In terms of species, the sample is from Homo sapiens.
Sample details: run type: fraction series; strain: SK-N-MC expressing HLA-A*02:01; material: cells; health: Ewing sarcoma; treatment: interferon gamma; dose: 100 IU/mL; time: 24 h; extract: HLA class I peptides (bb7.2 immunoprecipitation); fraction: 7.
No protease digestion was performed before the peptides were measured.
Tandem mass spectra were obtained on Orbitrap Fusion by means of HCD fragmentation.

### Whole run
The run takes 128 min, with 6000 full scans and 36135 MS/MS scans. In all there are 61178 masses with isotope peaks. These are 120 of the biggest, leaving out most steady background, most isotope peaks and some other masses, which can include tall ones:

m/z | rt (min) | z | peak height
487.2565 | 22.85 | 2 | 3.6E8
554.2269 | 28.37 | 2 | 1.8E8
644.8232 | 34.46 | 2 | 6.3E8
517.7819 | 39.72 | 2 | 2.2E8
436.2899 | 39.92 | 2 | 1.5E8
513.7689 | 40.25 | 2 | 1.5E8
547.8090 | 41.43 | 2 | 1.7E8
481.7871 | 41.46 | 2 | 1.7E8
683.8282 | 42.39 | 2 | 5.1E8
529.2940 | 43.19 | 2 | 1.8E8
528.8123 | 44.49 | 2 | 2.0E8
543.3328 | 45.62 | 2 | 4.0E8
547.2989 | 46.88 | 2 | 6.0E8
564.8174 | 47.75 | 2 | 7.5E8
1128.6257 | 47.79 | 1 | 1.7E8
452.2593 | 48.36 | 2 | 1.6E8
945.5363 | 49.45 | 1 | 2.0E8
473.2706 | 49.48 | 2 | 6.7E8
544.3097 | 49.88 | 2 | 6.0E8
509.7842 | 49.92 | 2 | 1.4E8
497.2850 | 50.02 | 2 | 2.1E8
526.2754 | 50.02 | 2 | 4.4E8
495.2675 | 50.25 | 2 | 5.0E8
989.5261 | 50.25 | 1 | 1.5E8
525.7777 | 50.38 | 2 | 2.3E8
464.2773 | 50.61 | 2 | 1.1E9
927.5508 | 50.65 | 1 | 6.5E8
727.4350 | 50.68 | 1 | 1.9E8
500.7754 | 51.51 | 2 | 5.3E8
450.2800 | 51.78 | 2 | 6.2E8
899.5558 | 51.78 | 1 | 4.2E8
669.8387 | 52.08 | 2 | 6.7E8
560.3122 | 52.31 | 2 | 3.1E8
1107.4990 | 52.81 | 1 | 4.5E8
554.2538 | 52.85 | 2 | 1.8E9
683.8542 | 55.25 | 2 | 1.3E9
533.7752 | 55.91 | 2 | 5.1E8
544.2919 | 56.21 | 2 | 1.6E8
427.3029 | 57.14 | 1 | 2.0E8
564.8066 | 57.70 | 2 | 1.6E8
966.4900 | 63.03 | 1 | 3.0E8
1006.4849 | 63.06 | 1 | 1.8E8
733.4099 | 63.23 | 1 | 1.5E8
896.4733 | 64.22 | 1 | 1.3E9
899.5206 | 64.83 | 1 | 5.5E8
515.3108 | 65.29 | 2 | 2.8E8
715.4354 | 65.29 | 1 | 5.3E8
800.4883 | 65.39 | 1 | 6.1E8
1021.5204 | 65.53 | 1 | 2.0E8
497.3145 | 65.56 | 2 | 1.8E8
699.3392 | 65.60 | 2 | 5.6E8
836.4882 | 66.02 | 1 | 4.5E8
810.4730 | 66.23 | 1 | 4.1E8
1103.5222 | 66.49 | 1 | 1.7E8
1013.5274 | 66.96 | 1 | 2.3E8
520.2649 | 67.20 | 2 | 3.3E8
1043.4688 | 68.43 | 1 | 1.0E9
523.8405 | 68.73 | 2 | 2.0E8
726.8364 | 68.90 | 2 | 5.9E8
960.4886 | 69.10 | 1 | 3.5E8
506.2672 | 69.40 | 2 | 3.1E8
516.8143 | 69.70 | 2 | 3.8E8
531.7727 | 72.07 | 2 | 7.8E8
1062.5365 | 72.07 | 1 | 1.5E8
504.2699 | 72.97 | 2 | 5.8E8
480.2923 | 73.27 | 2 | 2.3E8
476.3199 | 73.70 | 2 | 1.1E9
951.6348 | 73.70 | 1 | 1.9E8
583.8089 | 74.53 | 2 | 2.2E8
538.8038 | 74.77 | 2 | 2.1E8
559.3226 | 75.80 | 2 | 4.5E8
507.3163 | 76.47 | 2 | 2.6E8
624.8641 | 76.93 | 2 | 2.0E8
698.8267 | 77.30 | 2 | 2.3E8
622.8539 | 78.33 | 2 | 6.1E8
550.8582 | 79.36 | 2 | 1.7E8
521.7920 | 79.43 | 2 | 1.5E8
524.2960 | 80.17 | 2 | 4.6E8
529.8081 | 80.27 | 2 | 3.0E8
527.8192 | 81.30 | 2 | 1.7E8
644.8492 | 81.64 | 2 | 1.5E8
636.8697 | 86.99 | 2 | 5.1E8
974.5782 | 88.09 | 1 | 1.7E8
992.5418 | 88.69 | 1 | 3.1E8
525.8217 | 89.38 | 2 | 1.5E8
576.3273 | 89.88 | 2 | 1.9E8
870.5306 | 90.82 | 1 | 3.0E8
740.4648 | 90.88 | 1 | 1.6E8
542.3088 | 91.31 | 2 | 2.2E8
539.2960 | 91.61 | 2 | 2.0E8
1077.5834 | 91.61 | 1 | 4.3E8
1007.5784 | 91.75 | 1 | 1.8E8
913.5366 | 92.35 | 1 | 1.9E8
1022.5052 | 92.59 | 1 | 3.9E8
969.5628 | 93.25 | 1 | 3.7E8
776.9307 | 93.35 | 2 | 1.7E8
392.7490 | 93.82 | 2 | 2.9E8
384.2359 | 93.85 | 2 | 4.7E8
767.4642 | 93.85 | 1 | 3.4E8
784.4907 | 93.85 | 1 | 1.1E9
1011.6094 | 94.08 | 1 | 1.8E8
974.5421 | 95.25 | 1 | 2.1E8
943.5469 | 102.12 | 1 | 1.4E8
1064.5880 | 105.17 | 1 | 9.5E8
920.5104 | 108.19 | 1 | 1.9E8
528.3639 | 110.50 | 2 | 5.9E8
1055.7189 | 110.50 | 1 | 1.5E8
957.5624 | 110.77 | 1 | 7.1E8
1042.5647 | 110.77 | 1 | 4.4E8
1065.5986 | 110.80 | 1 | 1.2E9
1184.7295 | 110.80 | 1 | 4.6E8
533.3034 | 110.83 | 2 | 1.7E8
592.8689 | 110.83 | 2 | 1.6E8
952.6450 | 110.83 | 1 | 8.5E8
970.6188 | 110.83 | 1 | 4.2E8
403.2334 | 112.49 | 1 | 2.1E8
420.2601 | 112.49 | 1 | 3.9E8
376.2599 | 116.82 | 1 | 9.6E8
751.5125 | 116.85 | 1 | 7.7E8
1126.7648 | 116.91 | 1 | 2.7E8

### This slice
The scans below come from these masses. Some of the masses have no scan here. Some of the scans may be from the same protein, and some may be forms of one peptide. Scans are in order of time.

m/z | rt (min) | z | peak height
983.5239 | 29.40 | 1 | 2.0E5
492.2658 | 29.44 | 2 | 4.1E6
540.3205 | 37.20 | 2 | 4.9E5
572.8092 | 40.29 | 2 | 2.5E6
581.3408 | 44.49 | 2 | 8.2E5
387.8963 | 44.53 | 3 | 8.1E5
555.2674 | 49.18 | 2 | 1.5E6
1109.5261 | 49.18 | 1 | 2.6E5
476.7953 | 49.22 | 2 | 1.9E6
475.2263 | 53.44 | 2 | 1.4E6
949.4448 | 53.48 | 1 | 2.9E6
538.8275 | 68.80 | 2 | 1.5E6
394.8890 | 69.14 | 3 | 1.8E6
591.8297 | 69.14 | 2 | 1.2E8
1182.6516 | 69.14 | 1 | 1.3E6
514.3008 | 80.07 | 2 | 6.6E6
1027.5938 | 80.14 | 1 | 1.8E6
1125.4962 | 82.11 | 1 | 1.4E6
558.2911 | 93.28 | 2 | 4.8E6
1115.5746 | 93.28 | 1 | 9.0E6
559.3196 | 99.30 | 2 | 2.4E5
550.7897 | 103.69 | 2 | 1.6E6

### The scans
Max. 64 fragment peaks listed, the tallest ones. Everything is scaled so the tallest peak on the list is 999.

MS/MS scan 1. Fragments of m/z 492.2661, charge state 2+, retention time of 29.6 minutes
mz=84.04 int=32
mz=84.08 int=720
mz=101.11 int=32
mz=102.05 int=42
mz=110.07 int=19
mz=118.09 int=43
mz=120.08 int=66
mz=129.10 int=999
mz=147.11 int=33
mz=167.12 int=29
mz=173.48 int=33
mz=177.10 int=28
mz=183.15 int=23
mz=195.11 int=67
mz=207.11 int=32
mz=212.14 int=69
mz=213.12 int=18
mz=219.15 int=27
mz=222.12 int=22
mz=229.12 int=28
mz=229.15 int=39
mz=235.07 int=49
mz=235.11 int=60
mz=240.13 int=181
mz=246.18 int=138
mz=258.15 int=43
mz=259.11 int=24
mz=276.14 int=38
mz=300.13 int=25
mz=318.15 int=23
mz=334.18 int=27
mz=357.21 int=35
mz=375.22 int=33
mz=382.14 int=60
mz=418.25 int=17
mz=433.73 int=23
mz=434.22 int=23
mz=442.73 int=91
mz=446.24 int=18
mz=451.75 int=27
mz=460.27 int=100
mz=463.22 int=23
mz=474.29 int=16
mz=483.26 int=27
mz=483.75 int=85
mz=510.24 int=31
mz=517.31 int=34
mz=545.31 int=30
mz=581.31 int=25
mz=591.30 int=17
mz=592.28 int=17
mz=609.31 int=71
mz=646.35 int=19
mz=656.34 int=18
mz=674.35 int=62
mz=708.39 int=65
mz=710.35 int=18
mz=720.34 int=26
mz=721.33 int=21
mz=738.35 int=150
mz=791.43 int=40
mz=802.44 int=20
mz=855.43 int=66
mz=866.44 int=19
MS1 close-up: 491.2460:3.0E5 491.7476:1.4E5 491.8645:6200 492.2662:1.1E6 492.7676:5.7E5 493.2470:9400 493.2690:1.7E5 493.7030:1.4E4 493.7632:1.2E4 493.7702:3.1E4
Top hit: KM[Oxidation]SFVEKV [99%]
Protein: Centromere protein F (CENPF, P49454)
Interpreted peaks:
ion	m/z
y1	118.09
y2	246.18
y3	375.22
y4	474.29
y6	708.39
y7	855.43
b2	276.14
b4	510.24
b5	609.31
b6	738.35
b7	866.44
b7^2	433.73
y2-NH3	229.15
y3-H2O	357.21
y7-CH4SO	791.43
b2-CH4SO	212.14
b2-NH3	259.11
b4-CH4SO	446.24
b5-CH4SO	545.31
b5-H2O	591.30
b5-NH3	592.28
b6-CH4SO	674.35
b6-H2O	720.34
b6-NH3	721.33
b7-CH4SO	802.44
a1	101.11
a5	581.31
a6	710.35
prec-CH4SO^2	460.27
prec-H2O^2	483.26
prec-NH3^2	483.75
SFV internal	334.18
M[Oxidation]SF internal	382.14
SFVE internal	463.22
immonium E-H2O	84.04
immonium K-NH3	84.08
immonium E	102.05
immonium F	120.08

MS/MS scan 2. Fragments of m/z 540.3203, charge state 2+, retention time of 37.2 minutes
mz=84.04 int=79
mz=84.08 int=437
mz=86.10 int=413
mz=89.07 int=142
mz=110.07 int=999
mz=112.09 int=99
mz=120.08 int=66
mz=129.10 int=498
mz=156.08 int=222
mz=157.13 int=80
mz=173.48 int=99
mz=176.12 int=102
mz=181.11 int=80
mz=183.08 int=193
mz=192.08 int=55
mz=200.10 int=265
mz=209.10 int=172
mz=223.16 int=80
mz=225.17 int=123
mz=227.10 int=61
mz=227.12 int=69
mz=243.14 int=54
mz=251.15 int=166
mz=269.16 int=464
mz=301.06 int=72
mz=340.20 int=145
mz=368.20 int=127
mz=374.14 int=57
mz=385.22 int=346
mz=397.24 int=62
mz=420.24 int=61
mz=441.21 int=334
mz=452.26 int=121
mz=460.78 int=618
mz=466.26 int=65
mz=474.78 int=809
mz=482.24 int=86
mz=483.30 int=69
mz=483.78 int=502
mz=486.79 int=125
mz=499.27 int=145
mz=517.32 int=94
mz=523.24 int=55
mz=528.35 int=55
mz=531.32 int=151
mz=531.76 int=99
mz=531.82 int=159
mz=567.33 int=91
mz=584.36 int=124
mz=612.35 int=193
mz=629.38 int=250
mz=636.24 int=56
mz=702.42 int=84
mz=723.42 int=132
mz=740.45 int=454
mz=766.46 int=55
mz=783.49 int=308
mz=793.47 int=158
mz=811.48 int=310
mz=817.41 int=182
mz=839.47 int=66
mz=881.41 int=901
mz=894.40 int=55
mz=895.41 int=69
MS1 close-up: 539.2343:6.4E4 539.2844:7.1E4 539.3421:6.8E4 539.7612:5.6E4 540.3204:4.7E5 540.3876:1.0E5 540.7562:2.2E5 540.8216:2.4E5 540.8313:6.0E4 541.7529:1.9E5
Top hit: RLDNLKAHL [99%]
Protein: Zinc finger and BTB domain-containing protein 24 (ZBTB24, O43167)
Interpreted peaks:
ion	m/z
y2	269.16
y3	340.20
b3	385.22
b4	499.27
b5	612.35
b6	740.45
b7	811.48
b8^2	474.78
y2-H2O	251.15
b3-NH3	368.20
b4-NH3	482.24
b6-NH3	723.42
b7-H2O	793.47
b7-H2O^2	397.24
b8-NH3^2	466.26
a5	584.36
a7	783.49
prec-H2O^2	531.32
immonium K-NH3	84.08
immonium L/I	86.10
immonium H	110.07
immonium R-NH3	112.09
prec-H2O^2 iso1	531.82

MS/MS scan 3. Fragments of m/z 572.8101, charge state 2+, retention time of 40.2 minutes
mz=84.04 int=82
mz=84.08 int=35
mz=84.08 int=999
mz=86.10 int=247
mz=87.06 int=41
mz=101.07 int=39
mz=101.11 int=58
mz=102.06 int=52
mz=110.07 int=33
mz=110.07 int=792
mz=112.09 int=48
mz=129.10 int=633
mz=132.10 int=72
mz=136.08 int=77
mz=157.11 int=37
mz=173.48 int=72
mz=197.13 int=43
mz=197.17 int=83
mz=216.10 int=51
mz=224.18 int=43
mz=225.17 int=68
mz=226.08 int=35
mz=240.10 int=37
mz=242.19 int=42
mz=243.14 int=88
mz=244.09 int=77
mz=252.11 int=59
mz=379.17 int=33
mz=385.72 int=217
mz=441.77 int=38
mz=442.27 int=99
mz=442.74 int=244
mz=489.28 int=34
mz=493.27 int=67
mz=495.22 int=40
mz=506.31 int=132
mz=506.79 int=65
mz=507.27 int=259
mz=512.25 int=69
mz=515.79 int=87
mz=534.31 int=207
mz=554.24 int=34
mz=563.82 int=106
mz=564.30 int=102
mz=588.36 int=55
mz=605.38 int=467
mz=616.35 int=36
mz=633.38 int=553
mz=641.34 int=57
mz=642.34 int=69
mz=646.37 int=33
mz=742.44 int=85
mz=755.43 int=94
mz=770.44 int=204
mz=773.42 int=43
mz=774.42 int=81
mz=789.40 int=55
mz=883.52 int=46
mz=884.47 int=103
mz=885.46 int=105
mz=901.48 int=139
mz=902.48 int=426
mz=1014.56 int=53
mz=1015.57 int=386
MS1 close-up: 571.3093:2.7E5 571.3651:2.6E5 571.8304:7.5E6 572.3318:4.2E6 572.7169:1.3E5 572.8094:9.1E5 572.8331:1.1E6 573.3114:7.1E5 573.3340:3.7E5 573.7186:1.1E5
Top hit: RLTYVHNEL [99%]
Protein: Dipeptidyl peptidase 8 (DPP8, Q6V1X1)
Interpreted peaks:
ion	m/z
y1	132.10
y4	512.25
b4	534.31
b5	633.38
b6	770.44
b6^2	385.72
b7	884.47
b7^2	442.74
b8^2	507.27
y2-H2O	243.14
y4-NH3	495.22
b5-NH3	616.35
a4	506.31
a5	605.38
a6	742.44
prec-NH3^2	564.30
immonium E-H2O	84.04
immonium L/I	86.10
immonium N	87.06
immonium E	102.06
immonium H	110.07
immonium R-NH3	112.09
immonium Y	136.08

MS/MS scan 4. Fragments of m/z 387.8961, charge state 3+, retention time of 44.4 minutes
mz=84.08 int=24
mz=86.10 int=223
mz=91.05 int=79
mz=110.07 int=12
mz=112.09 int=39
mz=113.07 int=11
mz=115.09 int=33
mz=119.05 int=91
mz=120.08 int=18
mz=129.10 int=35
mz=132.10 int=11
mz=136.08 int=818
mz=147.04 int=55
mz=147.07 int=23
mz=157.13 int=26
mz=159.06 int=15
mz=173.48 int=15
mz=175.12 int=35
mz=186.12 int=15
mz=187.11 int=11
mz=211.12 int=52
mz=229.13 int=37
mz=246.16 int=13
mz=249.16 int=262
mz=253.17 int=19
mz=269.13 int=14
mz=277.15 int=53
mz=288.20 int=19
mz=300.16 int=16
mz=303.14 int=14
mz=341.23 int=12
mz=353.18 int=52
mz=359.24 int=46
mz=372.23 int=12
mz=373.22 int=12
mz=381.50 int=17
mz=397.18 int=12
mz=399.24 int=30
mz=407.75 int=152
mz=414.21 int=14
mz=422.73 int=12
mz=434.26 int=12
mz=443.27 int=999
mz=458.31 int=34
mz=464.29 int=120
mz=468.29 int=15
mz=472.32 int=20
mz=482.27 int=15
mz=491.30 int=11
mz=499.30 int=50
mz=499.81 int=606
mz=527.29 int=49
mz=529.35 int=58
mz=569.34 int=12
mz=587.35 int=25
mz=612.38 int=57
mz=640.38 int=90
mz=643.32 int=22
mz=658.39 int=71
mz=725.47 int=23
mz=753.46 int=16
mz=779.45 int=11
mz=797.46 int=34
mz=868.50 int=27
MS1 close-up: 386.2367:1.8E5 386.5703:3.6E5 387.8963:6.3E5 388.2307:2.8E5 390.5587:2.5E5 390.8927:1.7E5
Top hit: YLAREGLIRA [99%]
Protein: RNA-binding protein 28 (RBM28, Q9NW13)
Interpreted peaks:
ion	m/z
y2	246.16
y3	359.24
y4	472.32
y5	529.35
y6	658.39
y7^2	407.75
y8^2	443.27
y9^2	499.81
b2	277.15
y2-NH3	229.13
y3-H2O	341.23
y6-H2O	640.38
y7-NH3	797.46
y7-NH3^2	399.24
y8-NH3	868.50
y8-H2O^2	434.26
a2	249.16
EGL internal	300.16
AREG internal	414.21
immonium L/I	86.10
immonium R-NH3	112.09
immonium Y	136.08

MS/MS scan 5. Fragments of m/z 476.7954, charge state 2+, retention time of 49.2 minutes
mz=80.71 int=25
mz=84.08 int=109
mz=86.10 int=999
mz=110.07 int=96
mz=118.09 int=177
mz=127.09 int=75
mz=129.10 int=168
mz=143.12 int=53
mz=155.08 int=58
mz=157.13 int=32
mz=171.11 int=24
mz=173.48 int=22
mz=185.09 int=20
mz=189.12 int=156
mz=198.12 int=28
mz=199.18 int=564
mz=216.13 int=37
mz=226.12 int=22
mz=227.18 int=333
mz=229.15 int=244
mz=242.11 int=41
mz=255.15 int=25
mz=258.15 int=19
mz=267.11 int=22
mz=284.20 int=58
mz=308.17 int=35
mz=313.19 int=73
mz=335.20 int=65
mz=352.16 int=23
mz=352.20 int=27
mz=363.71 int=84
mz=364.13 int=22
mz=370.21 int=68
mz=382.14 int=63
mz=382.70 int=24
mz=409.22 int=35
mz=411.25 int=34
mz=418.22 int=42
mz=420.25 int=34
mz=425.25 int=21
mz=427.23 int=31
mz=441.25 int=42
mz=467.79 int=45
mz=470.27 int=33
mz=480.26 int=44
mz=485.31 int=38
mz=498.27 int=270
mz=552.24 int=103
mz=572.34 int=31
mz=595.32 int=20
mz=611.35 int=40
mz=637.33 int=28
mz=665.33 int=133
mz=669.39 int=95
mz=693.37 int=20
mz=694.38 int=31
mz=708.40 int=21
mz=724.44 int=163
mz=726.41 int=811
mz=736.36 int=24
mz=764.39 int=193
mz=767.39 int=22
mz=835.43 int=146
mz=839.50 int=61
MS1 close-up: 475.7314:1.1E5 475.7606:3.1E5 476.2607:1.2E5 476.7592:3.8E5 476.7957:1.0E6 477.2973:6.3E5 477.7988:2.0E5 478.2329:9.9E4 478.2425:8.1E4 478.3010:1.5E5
Top hit: LLGPSKGAPL [99%]
Protein: RNA-binding protein 28 (RBM28, Q9NW13)
Interpreted peaks:
ion	m/z
y2	229.15
y5	485.31
y6	572.34
y7	669.39
y7^2	335.20
y8	726.41
y8^2	363.71
y9	839.50
y9^2	420.25
b2	227.18
b3	284.20
b8	724.44
b9^2	411.25
y8-H2O	708.40
a2	199.18
prec-H2O^2	467.79
GP-CO internal	127.09
LG-CO internal	143.12
GP internal	155.08
LG internal	171.11
PS internal	185.09
SK-H2O internal	198.12
SK internal	216.13
GAP internal	226.12
GPS internal	242.11
PSK internal	313.19
GPSK internal	370.21
PSKGA internal	441.25
immonium K-NH3	84.08
immonium L/I	86.10

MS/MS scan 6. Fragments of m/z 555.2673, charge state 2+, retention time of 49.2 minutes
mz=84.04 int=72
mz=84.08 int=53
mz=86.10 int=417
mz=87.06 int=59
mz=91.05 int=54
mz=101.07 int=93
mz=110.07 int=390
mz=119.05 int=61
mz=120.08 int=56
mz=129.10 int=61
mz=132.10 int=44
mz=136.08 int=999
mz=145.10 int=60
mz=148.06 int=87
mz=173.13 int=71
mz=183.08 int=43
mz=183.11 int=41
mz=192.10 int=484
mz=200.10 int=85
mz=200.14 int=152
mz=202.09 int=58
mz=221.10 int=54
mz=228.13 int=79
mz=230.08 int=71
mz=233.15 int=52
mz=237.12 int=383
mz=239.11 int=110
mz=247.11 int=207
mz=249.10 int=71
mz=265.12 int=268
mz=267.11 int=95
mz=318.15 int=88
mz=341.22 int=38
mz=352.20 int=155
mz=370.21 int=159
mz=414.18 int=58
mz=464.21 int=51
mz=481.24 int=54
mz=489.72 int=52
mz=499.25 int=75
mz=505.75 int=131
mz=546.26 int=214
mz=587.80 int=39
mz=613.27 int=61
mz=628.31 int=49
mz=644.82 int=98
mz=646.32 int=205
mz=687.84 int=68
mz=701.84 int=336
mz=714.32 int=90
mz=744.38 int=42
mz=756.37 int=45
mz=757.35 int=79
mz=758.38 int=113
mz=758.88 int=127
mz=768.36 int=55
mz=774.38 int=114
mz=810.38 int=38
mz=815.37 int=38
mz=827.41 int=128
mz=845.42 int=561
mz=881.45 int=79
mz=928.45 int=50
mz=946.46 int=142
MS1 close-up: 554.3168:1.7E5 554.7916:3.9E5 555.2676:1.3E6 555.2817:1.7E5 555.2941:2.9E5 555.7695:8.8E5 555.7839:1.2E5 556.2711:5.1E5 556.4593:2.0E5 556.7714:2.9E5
Top hit: YTAQFEHTI [99%]
Protein: Methionine aminopeptidase 2 (METAP2, P50579)
Interpreted peaks:
ion	m/z
y1	132.10
y2	233.15
y3	370.21
y4	499.25
y5	646.32
y6	774.38
y7	845.42
y8	946.46
b2	265.12
b4	464.21
b8^2	489.72
y3-H2O	352.20
y4-H2O	481.24
y5-H2O	628.31
y6-H2O	756.37
y6-NH3	757.35
y7-H2O	827.41
y8-H2O	928.45
b2-H2O	247.11
b3-H2O	318.15
a2	237.12
prec-H2O^2	546.26
AQ internal	200.10
HT-H2O internal	221.10
HT internal	239.11
EH-H2O internal	249.10
EH internal	267.11
FEH internal	414.18
immonium E-H2O	84.04
immonium L/I	86.10
immonium Q	101.07
immonium H	110.07
immonium F	120.08
immonium Y	136.08

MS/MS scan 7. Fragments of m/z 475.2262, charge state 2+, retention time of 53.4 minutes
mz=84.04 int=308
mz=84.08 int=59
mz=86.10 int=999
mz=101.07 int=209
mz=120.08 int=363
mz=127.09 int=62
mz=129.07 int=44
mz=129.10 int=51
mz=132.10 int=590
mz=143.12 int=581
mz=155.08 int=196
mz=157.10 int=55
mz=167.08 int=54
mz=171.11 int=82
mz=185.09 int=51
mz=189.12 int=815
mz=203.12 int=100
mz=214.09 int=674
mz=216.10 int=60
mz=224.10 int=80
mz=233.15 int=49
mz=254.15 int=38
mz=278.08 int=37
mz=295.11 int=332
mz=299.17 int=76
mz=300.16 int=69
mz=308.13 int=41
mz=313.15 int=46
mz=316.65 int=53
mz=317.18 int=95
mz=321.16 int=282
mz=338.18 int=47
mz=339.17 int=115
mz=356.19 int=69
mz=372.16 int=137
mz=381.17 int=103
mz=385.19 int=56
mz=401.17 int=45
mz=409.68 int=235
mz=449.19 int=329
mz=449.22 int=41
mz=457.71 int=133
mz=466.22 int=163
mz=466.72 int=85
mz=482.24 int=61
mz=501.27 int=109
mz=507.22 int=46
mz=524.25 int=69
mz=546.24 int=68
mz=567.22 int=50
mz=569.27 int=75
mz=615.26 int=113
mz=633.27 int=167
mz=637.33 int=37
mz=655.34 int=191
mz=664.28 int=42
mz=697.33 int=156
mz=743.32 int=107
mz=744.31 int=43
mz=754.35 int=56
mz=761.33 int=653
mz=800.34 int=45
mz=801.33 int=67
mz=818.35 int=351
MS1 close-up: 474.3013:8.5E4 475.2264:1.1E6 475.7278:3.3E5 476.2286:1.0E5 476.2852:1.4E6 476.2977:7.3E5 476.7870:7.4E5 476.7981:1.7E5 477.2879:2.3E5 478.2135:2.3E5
Top hit: FM[Oxidation]PGPSQGI [99%]
Protein: Zinc finger and BTB domain-containing protein 24 (ZBTB24, O43167)
Interpreted peaks:
ion	m/z
y1	132.10
y2	189.12
y3	317.18
y5	501.27
y7	655.34
b2	295.11
b4	449.19
b5	546.24
b6	633.27
b7	761.33
b8	818.35
y2-H2O	171.11
y3-H2O	299.17
y3-NH3	300.16
y7-H2O	637.33
b4-CH4SO	385.19
b5-CH4SO	482.24
b6-CH4SO	569.27
b6-H2O	615.26
b7-CH4SO	697.33
b7-H2O	743.32
b8-CH4SO	754.35
b8-H2O	800.34
b8-NH3	801.33
prec-H2O^2	466.22
PG-CO internal	127.09
PG internal	155.08
PS-CO internal	157.10
PS-H2O internal	167.08
PS internal	185.09
SQ internal	216.10
PSQ internal	313.15
PGPS internal	339.17
PGPSQG internal	524.25
immonium Q-NH3	84.04
immonium L/I	86.10
immonium Q	101.07
immonium F	120.08

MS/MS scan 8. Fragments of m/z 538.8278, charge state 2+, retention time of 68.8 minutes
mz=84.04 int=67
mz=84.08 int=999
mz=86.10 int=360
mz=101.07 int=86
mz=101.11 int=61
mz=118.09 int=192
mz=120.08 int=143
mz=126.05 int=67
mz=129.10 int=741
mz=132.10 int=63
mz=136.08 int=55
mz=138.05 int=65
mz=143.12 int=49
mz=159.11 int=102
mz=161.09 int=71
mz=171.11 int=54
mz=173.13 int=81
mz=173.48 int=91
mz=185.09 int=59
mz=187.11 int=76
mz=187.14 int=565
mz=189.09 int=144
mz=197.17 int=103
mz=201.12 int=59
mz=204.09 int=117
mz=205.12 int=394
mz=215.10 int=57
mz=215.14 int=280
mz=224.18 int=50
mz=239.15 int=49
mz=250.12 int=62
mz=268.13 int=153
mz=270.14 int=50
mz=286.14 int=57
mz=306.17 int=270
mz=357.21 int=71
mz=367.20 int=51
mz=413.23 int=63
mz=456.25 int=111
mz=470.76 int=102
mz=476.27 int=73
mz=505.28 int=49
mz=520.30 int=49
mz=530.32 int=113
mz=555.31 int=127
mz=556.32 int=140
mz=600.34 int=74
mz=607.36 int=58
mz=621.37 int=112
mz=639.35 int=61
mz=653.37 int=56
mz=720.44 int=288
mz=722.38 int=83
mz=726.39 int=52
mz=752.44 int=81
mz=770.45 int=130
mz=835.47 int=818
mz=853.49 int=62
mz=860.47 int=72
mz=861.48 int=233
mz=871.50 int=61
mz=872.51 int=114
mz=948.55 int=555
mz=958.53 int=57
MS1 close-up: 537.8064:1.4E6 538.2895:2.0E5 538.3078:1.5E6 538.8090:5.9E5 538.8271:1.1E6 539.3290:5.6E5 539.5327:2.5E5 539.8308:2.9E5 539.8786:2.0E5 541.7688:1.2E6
Top hit: KLDVVRSFL [99%]
Protein: 26S proteasome non-ATPase regulatory subunit 3 (PSMD3, O43242)
Interpreted peaks:
ion	m/z
y1	132.10
y5	621.37
y6	720.44
y7	835.47
y8	948.55
b3	357.21
y4-NH3	505.28
b2-H2O	224.18
a1	101.11
prec-NH3^2	530.32
immonium K-NH3	84.08
immonium L/I	86.10
immonium F	120.08

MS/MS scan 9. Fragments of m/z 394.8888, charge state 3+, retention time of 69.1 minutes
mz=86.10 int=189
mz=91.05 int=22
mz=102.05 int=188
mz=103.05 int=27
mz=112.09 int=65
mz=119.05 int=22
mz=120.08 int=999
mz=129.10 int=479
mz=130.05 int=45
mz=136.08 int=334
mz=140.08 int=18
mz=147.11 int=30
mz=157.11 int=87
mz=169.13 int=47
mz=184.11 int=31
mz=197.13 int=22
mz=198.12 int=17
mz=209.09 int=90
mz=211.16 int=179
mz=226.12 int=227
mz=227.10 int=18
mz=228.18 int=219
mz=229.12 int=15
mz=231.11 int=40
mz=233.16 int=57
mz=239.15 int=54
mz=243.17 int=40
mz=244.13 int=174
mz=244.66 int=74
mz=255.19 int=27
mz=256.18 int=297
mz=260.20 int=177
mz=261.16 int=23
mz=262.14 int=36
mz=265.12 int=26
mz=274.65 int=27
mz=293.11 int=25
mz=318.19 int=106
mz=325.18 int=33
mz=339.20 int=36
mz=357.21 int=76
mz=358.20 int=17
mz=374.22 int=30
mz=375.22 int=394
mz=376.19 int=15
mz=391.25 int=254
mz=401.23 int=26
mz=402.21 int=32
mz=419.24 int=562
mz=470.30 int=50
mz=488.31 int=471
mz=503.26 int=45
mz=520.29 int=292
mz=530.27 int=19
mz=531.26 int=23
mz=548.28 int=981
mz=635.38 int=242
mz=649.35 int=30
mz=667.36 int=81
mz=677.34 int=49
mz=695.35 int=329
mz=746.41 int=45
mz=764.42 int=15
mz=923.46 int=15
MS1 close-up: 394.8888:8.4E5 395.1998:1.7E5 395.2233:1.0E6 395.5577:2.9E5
Top hit: RVYEFLDKL [99%]
Protein: 26S proteasome non-ATPase regulatory subunit 3 (PSMD3, O43242)
Interpreted peaks:
ion	m/z
y2	260.20
y3	375.22
y4	488.31
y4^2	244.66
y5	635.38
y5^2	318.19
y6	764.42
b2	256.18
b3	419.24
b4	548.28
b4^2	274.65
b5	695.35
b7	923.46
y2-NH3	243.17
y3-H2O	357.21
y3-NH3	358.20
y4-H2O	470.30
y6-H2O	746.41
b2-NH3	239.15
b2-NH3^2	120.08
b3-H2O	401.23
b3-NH3	402.21
b4-H2O	530.27
b4-NH3	531.26
b5-H2O	677.34
a2	228.18
a3	391.25
a4	520.29
a5	667.36
LD internal	229.12
FL-CO internal	233.16
DK internal	244.13
FL internal	261.16
YE-CO internal	265.12
YE internal	293.11
FLD internal	376.19
immonium L/I	86.10
immonium E	102.05
immonium R-NH3	112.09
immonium Y	136.08

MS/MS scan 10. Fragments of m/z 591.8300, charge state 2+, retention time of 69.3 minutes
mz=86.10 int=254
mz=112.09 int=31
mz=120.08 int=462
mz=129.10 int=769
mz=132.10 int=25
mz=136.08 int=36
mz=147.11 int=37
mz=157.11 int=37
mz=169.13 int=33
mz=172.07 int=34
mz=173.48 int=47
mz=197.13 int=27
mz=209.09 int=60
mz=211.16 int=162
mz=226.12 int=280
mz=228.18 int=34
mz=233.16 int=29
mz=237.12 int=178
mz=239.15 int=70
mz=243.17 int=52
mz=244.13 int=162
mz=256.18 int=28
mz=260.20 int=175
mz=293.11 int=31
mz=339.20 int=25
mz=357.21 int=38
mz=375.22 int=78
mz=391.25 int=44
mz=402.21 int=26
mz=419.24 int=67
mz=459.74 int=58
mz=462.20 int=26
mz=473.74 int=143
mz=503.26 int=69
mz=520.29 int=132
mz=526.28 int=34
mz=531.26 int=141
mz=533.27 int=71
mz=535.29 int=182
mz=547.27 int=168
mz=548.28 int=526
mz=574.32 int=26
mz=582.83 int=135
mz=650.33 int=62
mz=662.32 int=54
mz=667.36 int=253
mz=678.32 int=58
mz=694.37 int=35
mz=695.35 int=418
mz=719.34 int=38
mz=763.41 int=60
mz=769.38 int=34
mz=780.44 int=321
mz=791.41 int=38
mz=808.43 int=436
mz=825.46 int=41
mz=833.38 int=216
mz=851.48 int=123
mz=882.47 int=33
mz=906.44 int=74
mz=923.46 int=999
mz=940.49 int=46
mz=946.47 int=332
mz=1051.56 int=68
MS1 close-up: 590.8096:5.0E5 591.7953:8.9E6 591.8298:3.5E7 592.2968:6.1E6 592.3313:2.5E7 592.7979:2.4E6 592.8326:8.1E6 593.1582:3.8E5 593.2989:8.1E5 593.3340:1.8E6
The same neutral mass as scan 9, at another charge and at about the same time. Shared peaks include that scan's b2, b3, b4, b5, b7, y2 and y3.
Top hit: RVYEFLDKL [99%]
Protein: 26S proteasome non-ATPase regulatory subunit 3 (PSMD3, O43242)
Interpreted peaks:
ion	m/z
y1	132.10
y2	260.20
y3	375.22
b2	256.18
b3	419.24
b4	548.28
b5	695.35
b6	808.43
b7	923.46
b8	1051.56
b8^2	526.28
y2-NH3	243.17
y3-H2O	357.21
b2-NH3	239.15
b3-NH3	402.21
b4-NH3	531.26
b5-NH3	678.32
b6-NH3	791.41
b7-NH3	906.44
a2	228.18
a3	391.25
a4	520.29
a5	667.36
a6	780.44
prec-H2O^2	582.83
DK internal	244.13
YE internal	293.11
immonium L/I	86.10
immonium R-NH3	112.09
immonium F	120.08
immonium Y	136.08
Apparently also in the isolation window: KM[Oxidation]DASLGNLFA (2+, m/z 591.80): y2 237.12, b4 462.20, b6 662.32, b7 719.34, b8 833.38, b9 946.47

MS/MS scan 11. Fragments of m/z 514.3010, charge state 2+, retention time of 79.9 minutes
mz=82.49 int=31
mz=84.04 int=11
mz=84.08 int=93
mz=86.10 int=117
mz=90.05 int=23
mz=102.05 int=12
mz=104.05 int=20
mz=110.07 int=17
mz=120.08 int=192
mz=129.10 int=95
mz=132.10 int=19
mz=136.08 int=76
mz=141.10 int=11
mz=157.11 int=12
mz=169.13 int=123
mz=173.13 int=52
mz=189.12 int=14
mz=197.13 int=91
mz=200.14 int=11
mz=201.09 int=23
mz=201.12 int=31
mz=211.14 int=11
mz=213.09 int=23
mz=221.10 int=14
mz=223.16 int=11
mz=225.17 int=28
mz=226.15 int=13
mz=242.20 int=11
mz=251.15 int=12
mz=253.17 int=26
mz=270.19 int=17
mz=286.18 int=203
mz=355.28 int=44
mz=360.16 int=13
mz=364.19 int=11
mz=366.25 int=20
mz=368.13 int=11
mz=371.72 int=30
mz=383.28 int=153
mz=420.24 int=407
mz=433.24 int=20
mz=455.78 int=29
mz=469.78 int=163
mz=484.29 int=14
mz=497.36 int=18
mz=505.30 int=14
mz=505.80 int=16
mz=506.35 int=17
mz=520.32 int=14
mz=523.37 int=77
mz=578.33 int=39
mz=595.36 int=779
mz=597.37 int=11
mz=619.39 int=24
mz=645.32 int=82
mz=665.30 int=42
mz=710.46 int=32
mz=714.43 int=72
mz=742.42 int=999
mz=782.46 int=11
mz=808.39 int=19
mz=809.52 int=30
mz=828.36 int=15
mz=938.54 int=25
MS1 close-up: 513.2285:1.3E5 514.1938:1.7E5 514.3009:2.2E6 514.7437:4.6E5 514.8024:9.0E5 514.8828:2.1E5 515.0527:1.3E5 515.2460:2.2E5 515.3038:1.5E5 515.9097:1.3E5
Top hit: RLIPDFPVA [99%]
Protein: ATPase WRNIP1 (WRNIP1, Q96S55)
Interpreted peaks:
ion	m/z
y1	90.05
y2	189.12
y3	286.18
y4	433.24
y6	645.32
b2	270.19
b3	383.28
b5	595.36
b6	742.42
b6^2	371.72
b7^2	420.24
b8	938.54
b8^2	469.78
b2-NH3	253.17
b3-NH3	366.25
b5-NH3	578.33
a2	242.20
a3	355.28
a6	714.43
prec-H2O^2	505.30
PV-CO internal	169.13
PV internal	197.13
IP internal	211.14
PD internal	213.09
PDF internal	360.16
immonium L/I	86.10
immonium F	120.08
prec-H2O^2 iso1	505.80
Apparently also in the isolation window: SLYPSIM[Oxidation]MA (2+, m/z 514.74): b2 201.12, y2 221.10, b3 364.19, y3 368.13, y6 665.30, b7 808.39, y7 828.36

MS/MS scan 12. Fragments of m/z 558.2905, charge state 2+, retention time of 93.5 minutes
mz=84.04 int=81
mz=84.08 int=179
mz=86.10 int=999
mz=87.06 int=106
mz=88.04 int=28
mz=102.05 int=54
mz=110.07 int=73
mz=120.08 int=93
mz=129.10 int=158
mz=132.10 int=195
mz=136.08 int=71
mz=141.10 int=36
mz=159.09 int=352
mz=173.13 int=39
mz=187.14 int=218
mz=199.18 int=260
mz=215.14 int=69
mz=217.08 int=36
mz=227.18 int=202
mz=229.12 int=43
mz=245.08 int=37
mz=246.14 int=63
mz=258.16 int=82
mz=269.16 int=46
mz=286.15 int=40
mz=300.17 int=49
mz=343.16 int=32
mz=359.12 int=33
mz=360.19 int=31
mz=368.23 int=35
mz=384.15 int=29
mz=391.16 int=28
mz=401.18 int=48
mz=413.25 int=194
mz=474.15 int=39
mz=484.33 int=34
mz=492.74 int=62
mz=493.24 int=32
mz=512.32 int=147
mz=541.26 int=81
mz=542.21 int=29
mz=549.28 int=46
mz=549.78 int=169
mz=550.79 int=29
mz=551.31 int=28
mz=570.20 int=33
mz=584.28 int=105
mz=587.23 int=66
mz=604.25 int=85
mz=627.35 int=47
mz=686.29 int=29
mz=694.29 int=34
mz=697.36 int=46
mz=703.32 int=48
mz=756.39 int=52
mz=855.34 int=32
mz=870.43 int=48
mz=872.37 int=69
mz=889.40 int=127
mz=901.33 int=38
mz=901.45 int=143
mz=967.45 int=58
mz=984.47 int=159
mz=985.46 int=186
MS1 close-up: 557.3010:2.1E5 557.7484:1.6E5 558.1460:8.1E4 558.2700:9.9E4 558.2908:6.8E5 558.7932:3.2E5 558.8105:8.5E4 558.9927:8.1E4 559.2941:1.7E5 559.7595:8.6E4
Top hit: ILWVDENNL [99%]
Protein: Alkyldihydroxyacetonephosphate synthase, peroxisomal (AGPS, O00116)
Interpreted peaks:
ion	m/z
y1	132.10
y2	246.14
y3	360.19
y5	604.25
y6	703.32
y7	889.40
b2	227.18
b3	413.25
b4	512.32
b5	627.35
b6	756.39
b7	870.43
b8	984.47
y2-NH3	229.12
y3-NH3	343.16
y5-NH3	587.23
y6-NH3	686.29
y7-NH3	872.37
y8-NH3	985.46
b8-NH3	967.45
a2	199.18
a4	484.33
prec-H2O^2	549.28
prec-NH3^2	549.78
DE-CO internal	217.08
DE internal	245.08
WV-CO internal	258.16
WV internal	286.15
LW internal	300.17
DEN internal	359.12
WVD internal	401.18
immonium E-H2O	84.04
immonium L/I	86.10
immonium N	87.06
immonium D	88.04
immonium E	102.05
immonium W	159.09

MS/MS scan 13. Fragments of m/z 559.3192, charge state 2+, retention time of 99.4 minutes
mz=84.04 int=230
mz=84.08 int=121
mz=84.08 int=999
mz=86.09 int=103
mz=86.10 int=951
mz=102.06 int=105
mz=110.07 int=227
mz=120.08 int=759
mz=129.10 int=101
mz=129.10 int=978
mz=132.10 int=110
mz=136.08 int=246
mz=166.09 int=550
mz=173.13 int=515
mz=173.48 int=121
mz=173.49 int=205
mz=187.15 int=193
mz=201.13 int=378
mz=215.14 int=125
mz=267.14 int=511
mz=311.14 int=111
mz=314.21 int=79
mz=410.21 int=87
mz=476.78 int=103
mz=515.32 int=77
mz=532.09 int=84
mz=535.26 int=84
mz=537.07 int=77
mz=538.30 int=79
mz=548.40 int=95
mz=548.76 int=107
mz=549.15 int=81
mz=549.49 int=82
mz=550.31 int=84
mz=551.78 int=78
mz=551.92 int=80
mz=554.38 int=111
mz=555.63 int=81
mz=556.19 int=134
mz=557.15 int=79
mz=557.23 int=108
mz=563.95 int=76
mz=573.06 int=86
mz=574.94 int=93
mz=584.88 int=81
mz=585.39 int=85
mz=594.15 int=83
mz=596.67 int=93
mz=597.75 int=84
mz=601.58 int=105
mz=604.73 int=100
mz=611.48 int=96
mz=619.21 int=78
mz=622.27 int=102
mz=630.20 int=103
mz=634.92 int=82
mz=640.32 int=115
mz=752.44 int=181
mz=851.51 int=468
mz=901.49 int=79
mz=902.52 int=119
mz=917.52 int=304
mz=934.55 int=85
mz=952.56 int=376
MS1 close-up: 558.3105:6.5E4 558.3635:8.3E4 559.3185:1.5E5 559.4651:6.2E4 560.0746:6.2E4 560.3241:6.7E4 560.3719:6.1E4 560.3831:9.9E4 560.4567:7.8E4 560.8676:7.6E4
Top hit: SLLKYFVTF [80%]
Protein: NADH dehydrogenase [ubiquinone] 1 alpha subcomplex assembly factor 4 (NDUFAF4, Q9P032), if the peptide is right
Interpreted peaks:
ion	m/z
y1	166.09
y2	267.14
y7	917.52
b2	201.13
b3	314.21
b6	752.44
b7	851.51
b8	952.56
b8^2	476.78
b8-H2O	934.55
a2	173.13
prec-H2O^2	550.31
YF internal	311.14
YFV internal	410.21
KYFV internal	538.30
immonium K-NH3	84.08
immonium L/I	86.10
immonium F	120.08
immonium Y	136.08

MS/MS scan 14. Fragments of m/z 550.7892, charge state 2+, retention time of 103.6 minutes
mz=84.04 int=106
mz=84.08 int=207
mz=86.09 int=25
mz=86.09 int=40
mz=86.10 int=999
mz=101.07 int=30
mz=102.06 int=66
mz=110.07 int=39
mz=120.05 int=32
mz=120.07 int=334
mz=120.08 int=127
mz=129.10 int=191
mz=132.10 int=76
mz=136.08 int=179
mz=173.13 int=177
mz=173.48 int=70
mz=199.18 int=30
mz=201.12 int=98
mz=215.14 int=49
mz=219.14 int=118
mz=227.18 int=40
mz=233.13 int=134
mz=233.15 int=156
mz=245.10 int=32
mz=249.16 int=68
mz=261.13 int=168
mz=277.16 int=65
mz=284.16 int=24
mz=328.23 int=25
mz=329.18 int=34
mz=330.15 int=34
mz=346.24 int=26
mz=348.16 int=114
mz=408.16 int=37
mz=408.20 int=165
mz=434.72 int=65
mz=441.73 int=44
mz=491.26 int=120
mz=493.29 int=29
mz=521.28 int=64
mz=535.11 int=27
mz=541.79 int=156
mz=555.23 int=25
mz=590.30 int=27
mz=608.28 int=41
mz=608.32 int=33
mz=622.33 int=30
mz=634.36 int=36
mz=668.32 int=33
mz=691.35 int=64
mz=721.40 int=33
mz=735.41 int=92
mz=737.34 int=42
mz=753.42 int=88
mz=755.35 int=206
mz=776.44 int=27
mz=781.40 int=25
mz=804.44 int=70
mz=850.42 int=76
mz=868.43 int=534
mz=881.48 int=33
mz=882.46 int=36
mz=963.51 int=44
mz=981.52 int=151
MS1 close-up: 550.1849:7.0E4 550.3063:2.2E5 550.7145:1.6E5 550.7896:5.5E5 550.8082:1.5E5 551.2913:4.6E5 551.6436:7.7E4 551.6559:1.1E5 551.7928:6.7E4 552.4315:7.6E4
Top hit: SLM[Oxidation]PYFLLT [99%]
Protein: 26S proteasome non-ATPase regulatory subunit 3 (PSMD3, O43242)
Interpreted peaks:
ion	m/z
y1	120.07
y2	233.15
y3	346.24
y6	753.42
b2	201.12
b3	348.16
b5	608.28
b6	755.35
b7	868.43
b8	981.52
y1-H2O	102.06
y2-H2O	215.14
y3-H2O	328.23
y6-H2O	735.41
b3-CH4SO	284.16
b3-H2O	330.15
b6-CH4SO	691.35
b6-H2O	737.34
b7-CH4SO	804.44
b7-H2O	850.42
b8-H2O	963.51
a2	173.13
prec-H2O^2	541.79
LL-CO internal	199.18
LL internal	227.18
PY-CO internal	233.13
M[Oxidation]P internal	245.10
PY internal	261.13
M[Oxidation]PY internal	408.16
PYF internal	408.20
PYFL internal	521.28
M[Oxidation]PYF internal	555.23
PYFLL internal	634.36
immonium L/I	86.10
immonium F	120.08
immonium Y	136.08

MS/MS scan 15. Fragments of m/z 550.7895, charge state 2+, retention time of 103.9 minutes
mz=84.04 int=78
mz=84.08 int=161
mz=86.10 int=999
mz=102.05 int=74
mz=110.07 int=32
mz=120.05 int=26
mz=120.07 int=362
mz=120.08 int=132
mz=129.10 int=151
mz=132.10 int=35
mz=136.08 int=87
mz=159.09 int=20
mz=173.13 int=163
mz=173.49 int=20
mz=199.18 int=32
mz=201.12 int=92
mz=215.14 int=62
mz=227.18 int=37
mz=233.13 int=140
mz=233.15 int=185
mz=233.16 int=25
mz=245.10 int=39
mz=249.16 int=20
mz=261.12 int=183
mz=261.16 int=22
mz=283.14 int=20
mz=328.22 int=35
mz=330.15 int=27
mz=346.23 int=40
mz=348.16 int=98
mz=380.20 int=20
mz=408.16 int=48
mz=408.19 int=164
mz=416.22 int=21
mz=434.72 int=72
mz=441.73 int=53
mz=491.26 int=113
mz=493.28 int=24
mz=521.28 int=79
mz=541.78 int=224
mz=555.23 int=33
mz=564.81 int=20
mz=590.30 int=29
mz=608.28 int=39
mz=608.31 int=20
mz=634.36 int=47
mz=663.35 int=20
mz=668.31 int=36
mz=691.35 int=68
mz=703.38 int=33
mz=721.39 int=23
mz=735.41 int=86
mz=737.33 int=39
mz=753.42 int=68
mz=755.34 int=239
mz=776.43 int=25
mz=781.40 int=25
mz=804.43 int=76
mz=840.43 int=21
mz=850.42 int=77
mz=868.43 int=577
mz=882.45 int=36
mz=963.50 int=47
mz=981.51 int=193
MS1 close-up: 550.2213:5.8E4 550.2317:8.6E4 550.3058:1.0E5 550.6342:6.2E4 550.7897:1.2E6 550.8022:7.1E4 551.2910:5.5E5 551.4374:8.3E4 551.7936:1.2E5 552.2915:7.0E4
Same precursor as scan 14 and at about the same time. Recurring here: scan 14's b5, b6, b7, b8, y1, y2, y3 and y6.
Top hit: SLM[Oxidation]PYFLLT [99%]
Protein: 26S proteasome non-ATPase regulatory subunit 3 (PSMD3, O43242)
Interpreted peaks:
ion	m/z
y1	120.07
y2	233.15
y3	346.23
y6	753.42
b2	201.12
b3	348.16
b5	608.28
b6	755.34
b7	868.43
b8	981.51
y1-H2O	102.05
y2-H2O	215.14
y3-H2O	328.22
y6-H2O	735.41
y7-H2O	882.45
b3-H2O	330.15
b6-CH4SO	691.35
b6-H2O	737.33
b7-CH4SO	804.43
b7-H2O	850.42
b8-H2O	963.50
a2	173.13
a7	840.43
prec-H2O^2	541.78
LL-CO internal	199.18
LL internal	227.18
PY-CO internal	233.13
FL-CO internal	233.16
M[Oxidation]P internal	245.10
PY internal	261.12
FL internal	261.16
M[Oxidation]PY internal	408.16
PYF internal	408.19
PYFL internal	521.28
M[Oxidation]PYF internal	555.23
PYFLL internal	634.36
immonium L/I	86.10
immonium F	120.08
immonium Y	136.08

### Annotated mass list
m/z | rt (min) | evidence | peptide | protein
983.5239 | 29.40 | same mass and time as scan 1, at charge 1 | KM[Oxidation]SFVEKV | CENPF
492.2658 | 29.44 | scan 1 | KM[Oxidation]SFVEKV | CENPF
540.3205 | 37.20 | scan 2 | RLDNLKAHL | ZBTB24
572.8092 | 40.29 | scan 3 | RLTYVHNEL | DPP8
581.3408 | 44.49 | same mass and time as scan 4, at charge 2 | YLAREGLIRA | RBM28
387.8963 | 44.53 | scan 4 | YLAREGLIRA | RBM28
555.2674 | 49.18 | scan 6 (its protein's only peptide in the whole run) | YTAQFEHTI | METAP2 (rests on one peptide)
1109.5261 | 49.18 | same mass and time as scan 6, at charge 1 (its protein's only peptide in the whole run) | YTAQFEHTI | METAP2 (rests on one peptide)
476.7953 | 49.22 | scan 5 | LLGPSKGAPL | RBM28
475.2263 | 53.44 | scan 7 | FM[Oxidation]PGPSQGI | ZBTB24
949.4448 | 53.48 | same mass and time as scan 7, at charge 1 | FM[Oxidation]PGPSQGI | ZBTB24
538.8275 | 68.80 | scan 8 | KLDVVRSFL | PSMD3
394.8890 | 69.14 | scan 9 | RVYEFLDKL | PSMD3
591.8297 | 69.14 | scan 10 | RVYEFLDKL | PSMD3
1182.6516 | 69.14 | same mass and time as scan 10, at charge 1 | RVYEFLDKL | PSMD3
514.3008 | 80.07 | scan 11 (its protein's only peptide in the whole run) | RLIPDFPVA | WRNIP1 (rests on one peptide)
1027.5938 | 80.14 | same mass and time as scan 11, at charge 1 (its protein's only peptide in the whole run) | RLIPDFPVA | WRNIP1 (rests on one peptide)
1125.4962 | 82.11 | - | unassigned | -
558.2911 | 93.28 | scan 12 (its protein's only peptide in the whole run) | ILWVDENNL | AGPS (rests on one peptide)
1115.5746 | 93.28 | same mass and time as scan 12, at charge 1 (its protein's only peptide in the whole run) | ILWVDENNL | AGPS (rests on one peptide)
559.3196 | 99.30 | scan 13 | SLLKYFVTF (uncertain) | NDUFAF4, if the peptide is right
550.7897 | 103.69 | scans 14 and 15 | SLM[Oxidation]PYFLLT | PSMD3

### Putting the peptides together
- Scans 2 and 7: 2 peptides of Zinc finger and BTB domain-containing protein 24 (ZBTB24, O43167). These scans cover residues 501-509 and 565-573 of its 697 residues.
- Scans 4 and 5: 2 peptides of RNA-binding protein 28 (RBM28, Q9NW13). These scans cover residues 441-450 and 741-750 of its 759 residues.
- Scans 8, 9, 10, 14 and 15: 3 peptides of 26S proteasome non-ATPase regulatory subunit 3 (PSMD3, O43242). These scans cover residues 216-231 and 356-364 of its 534 residues.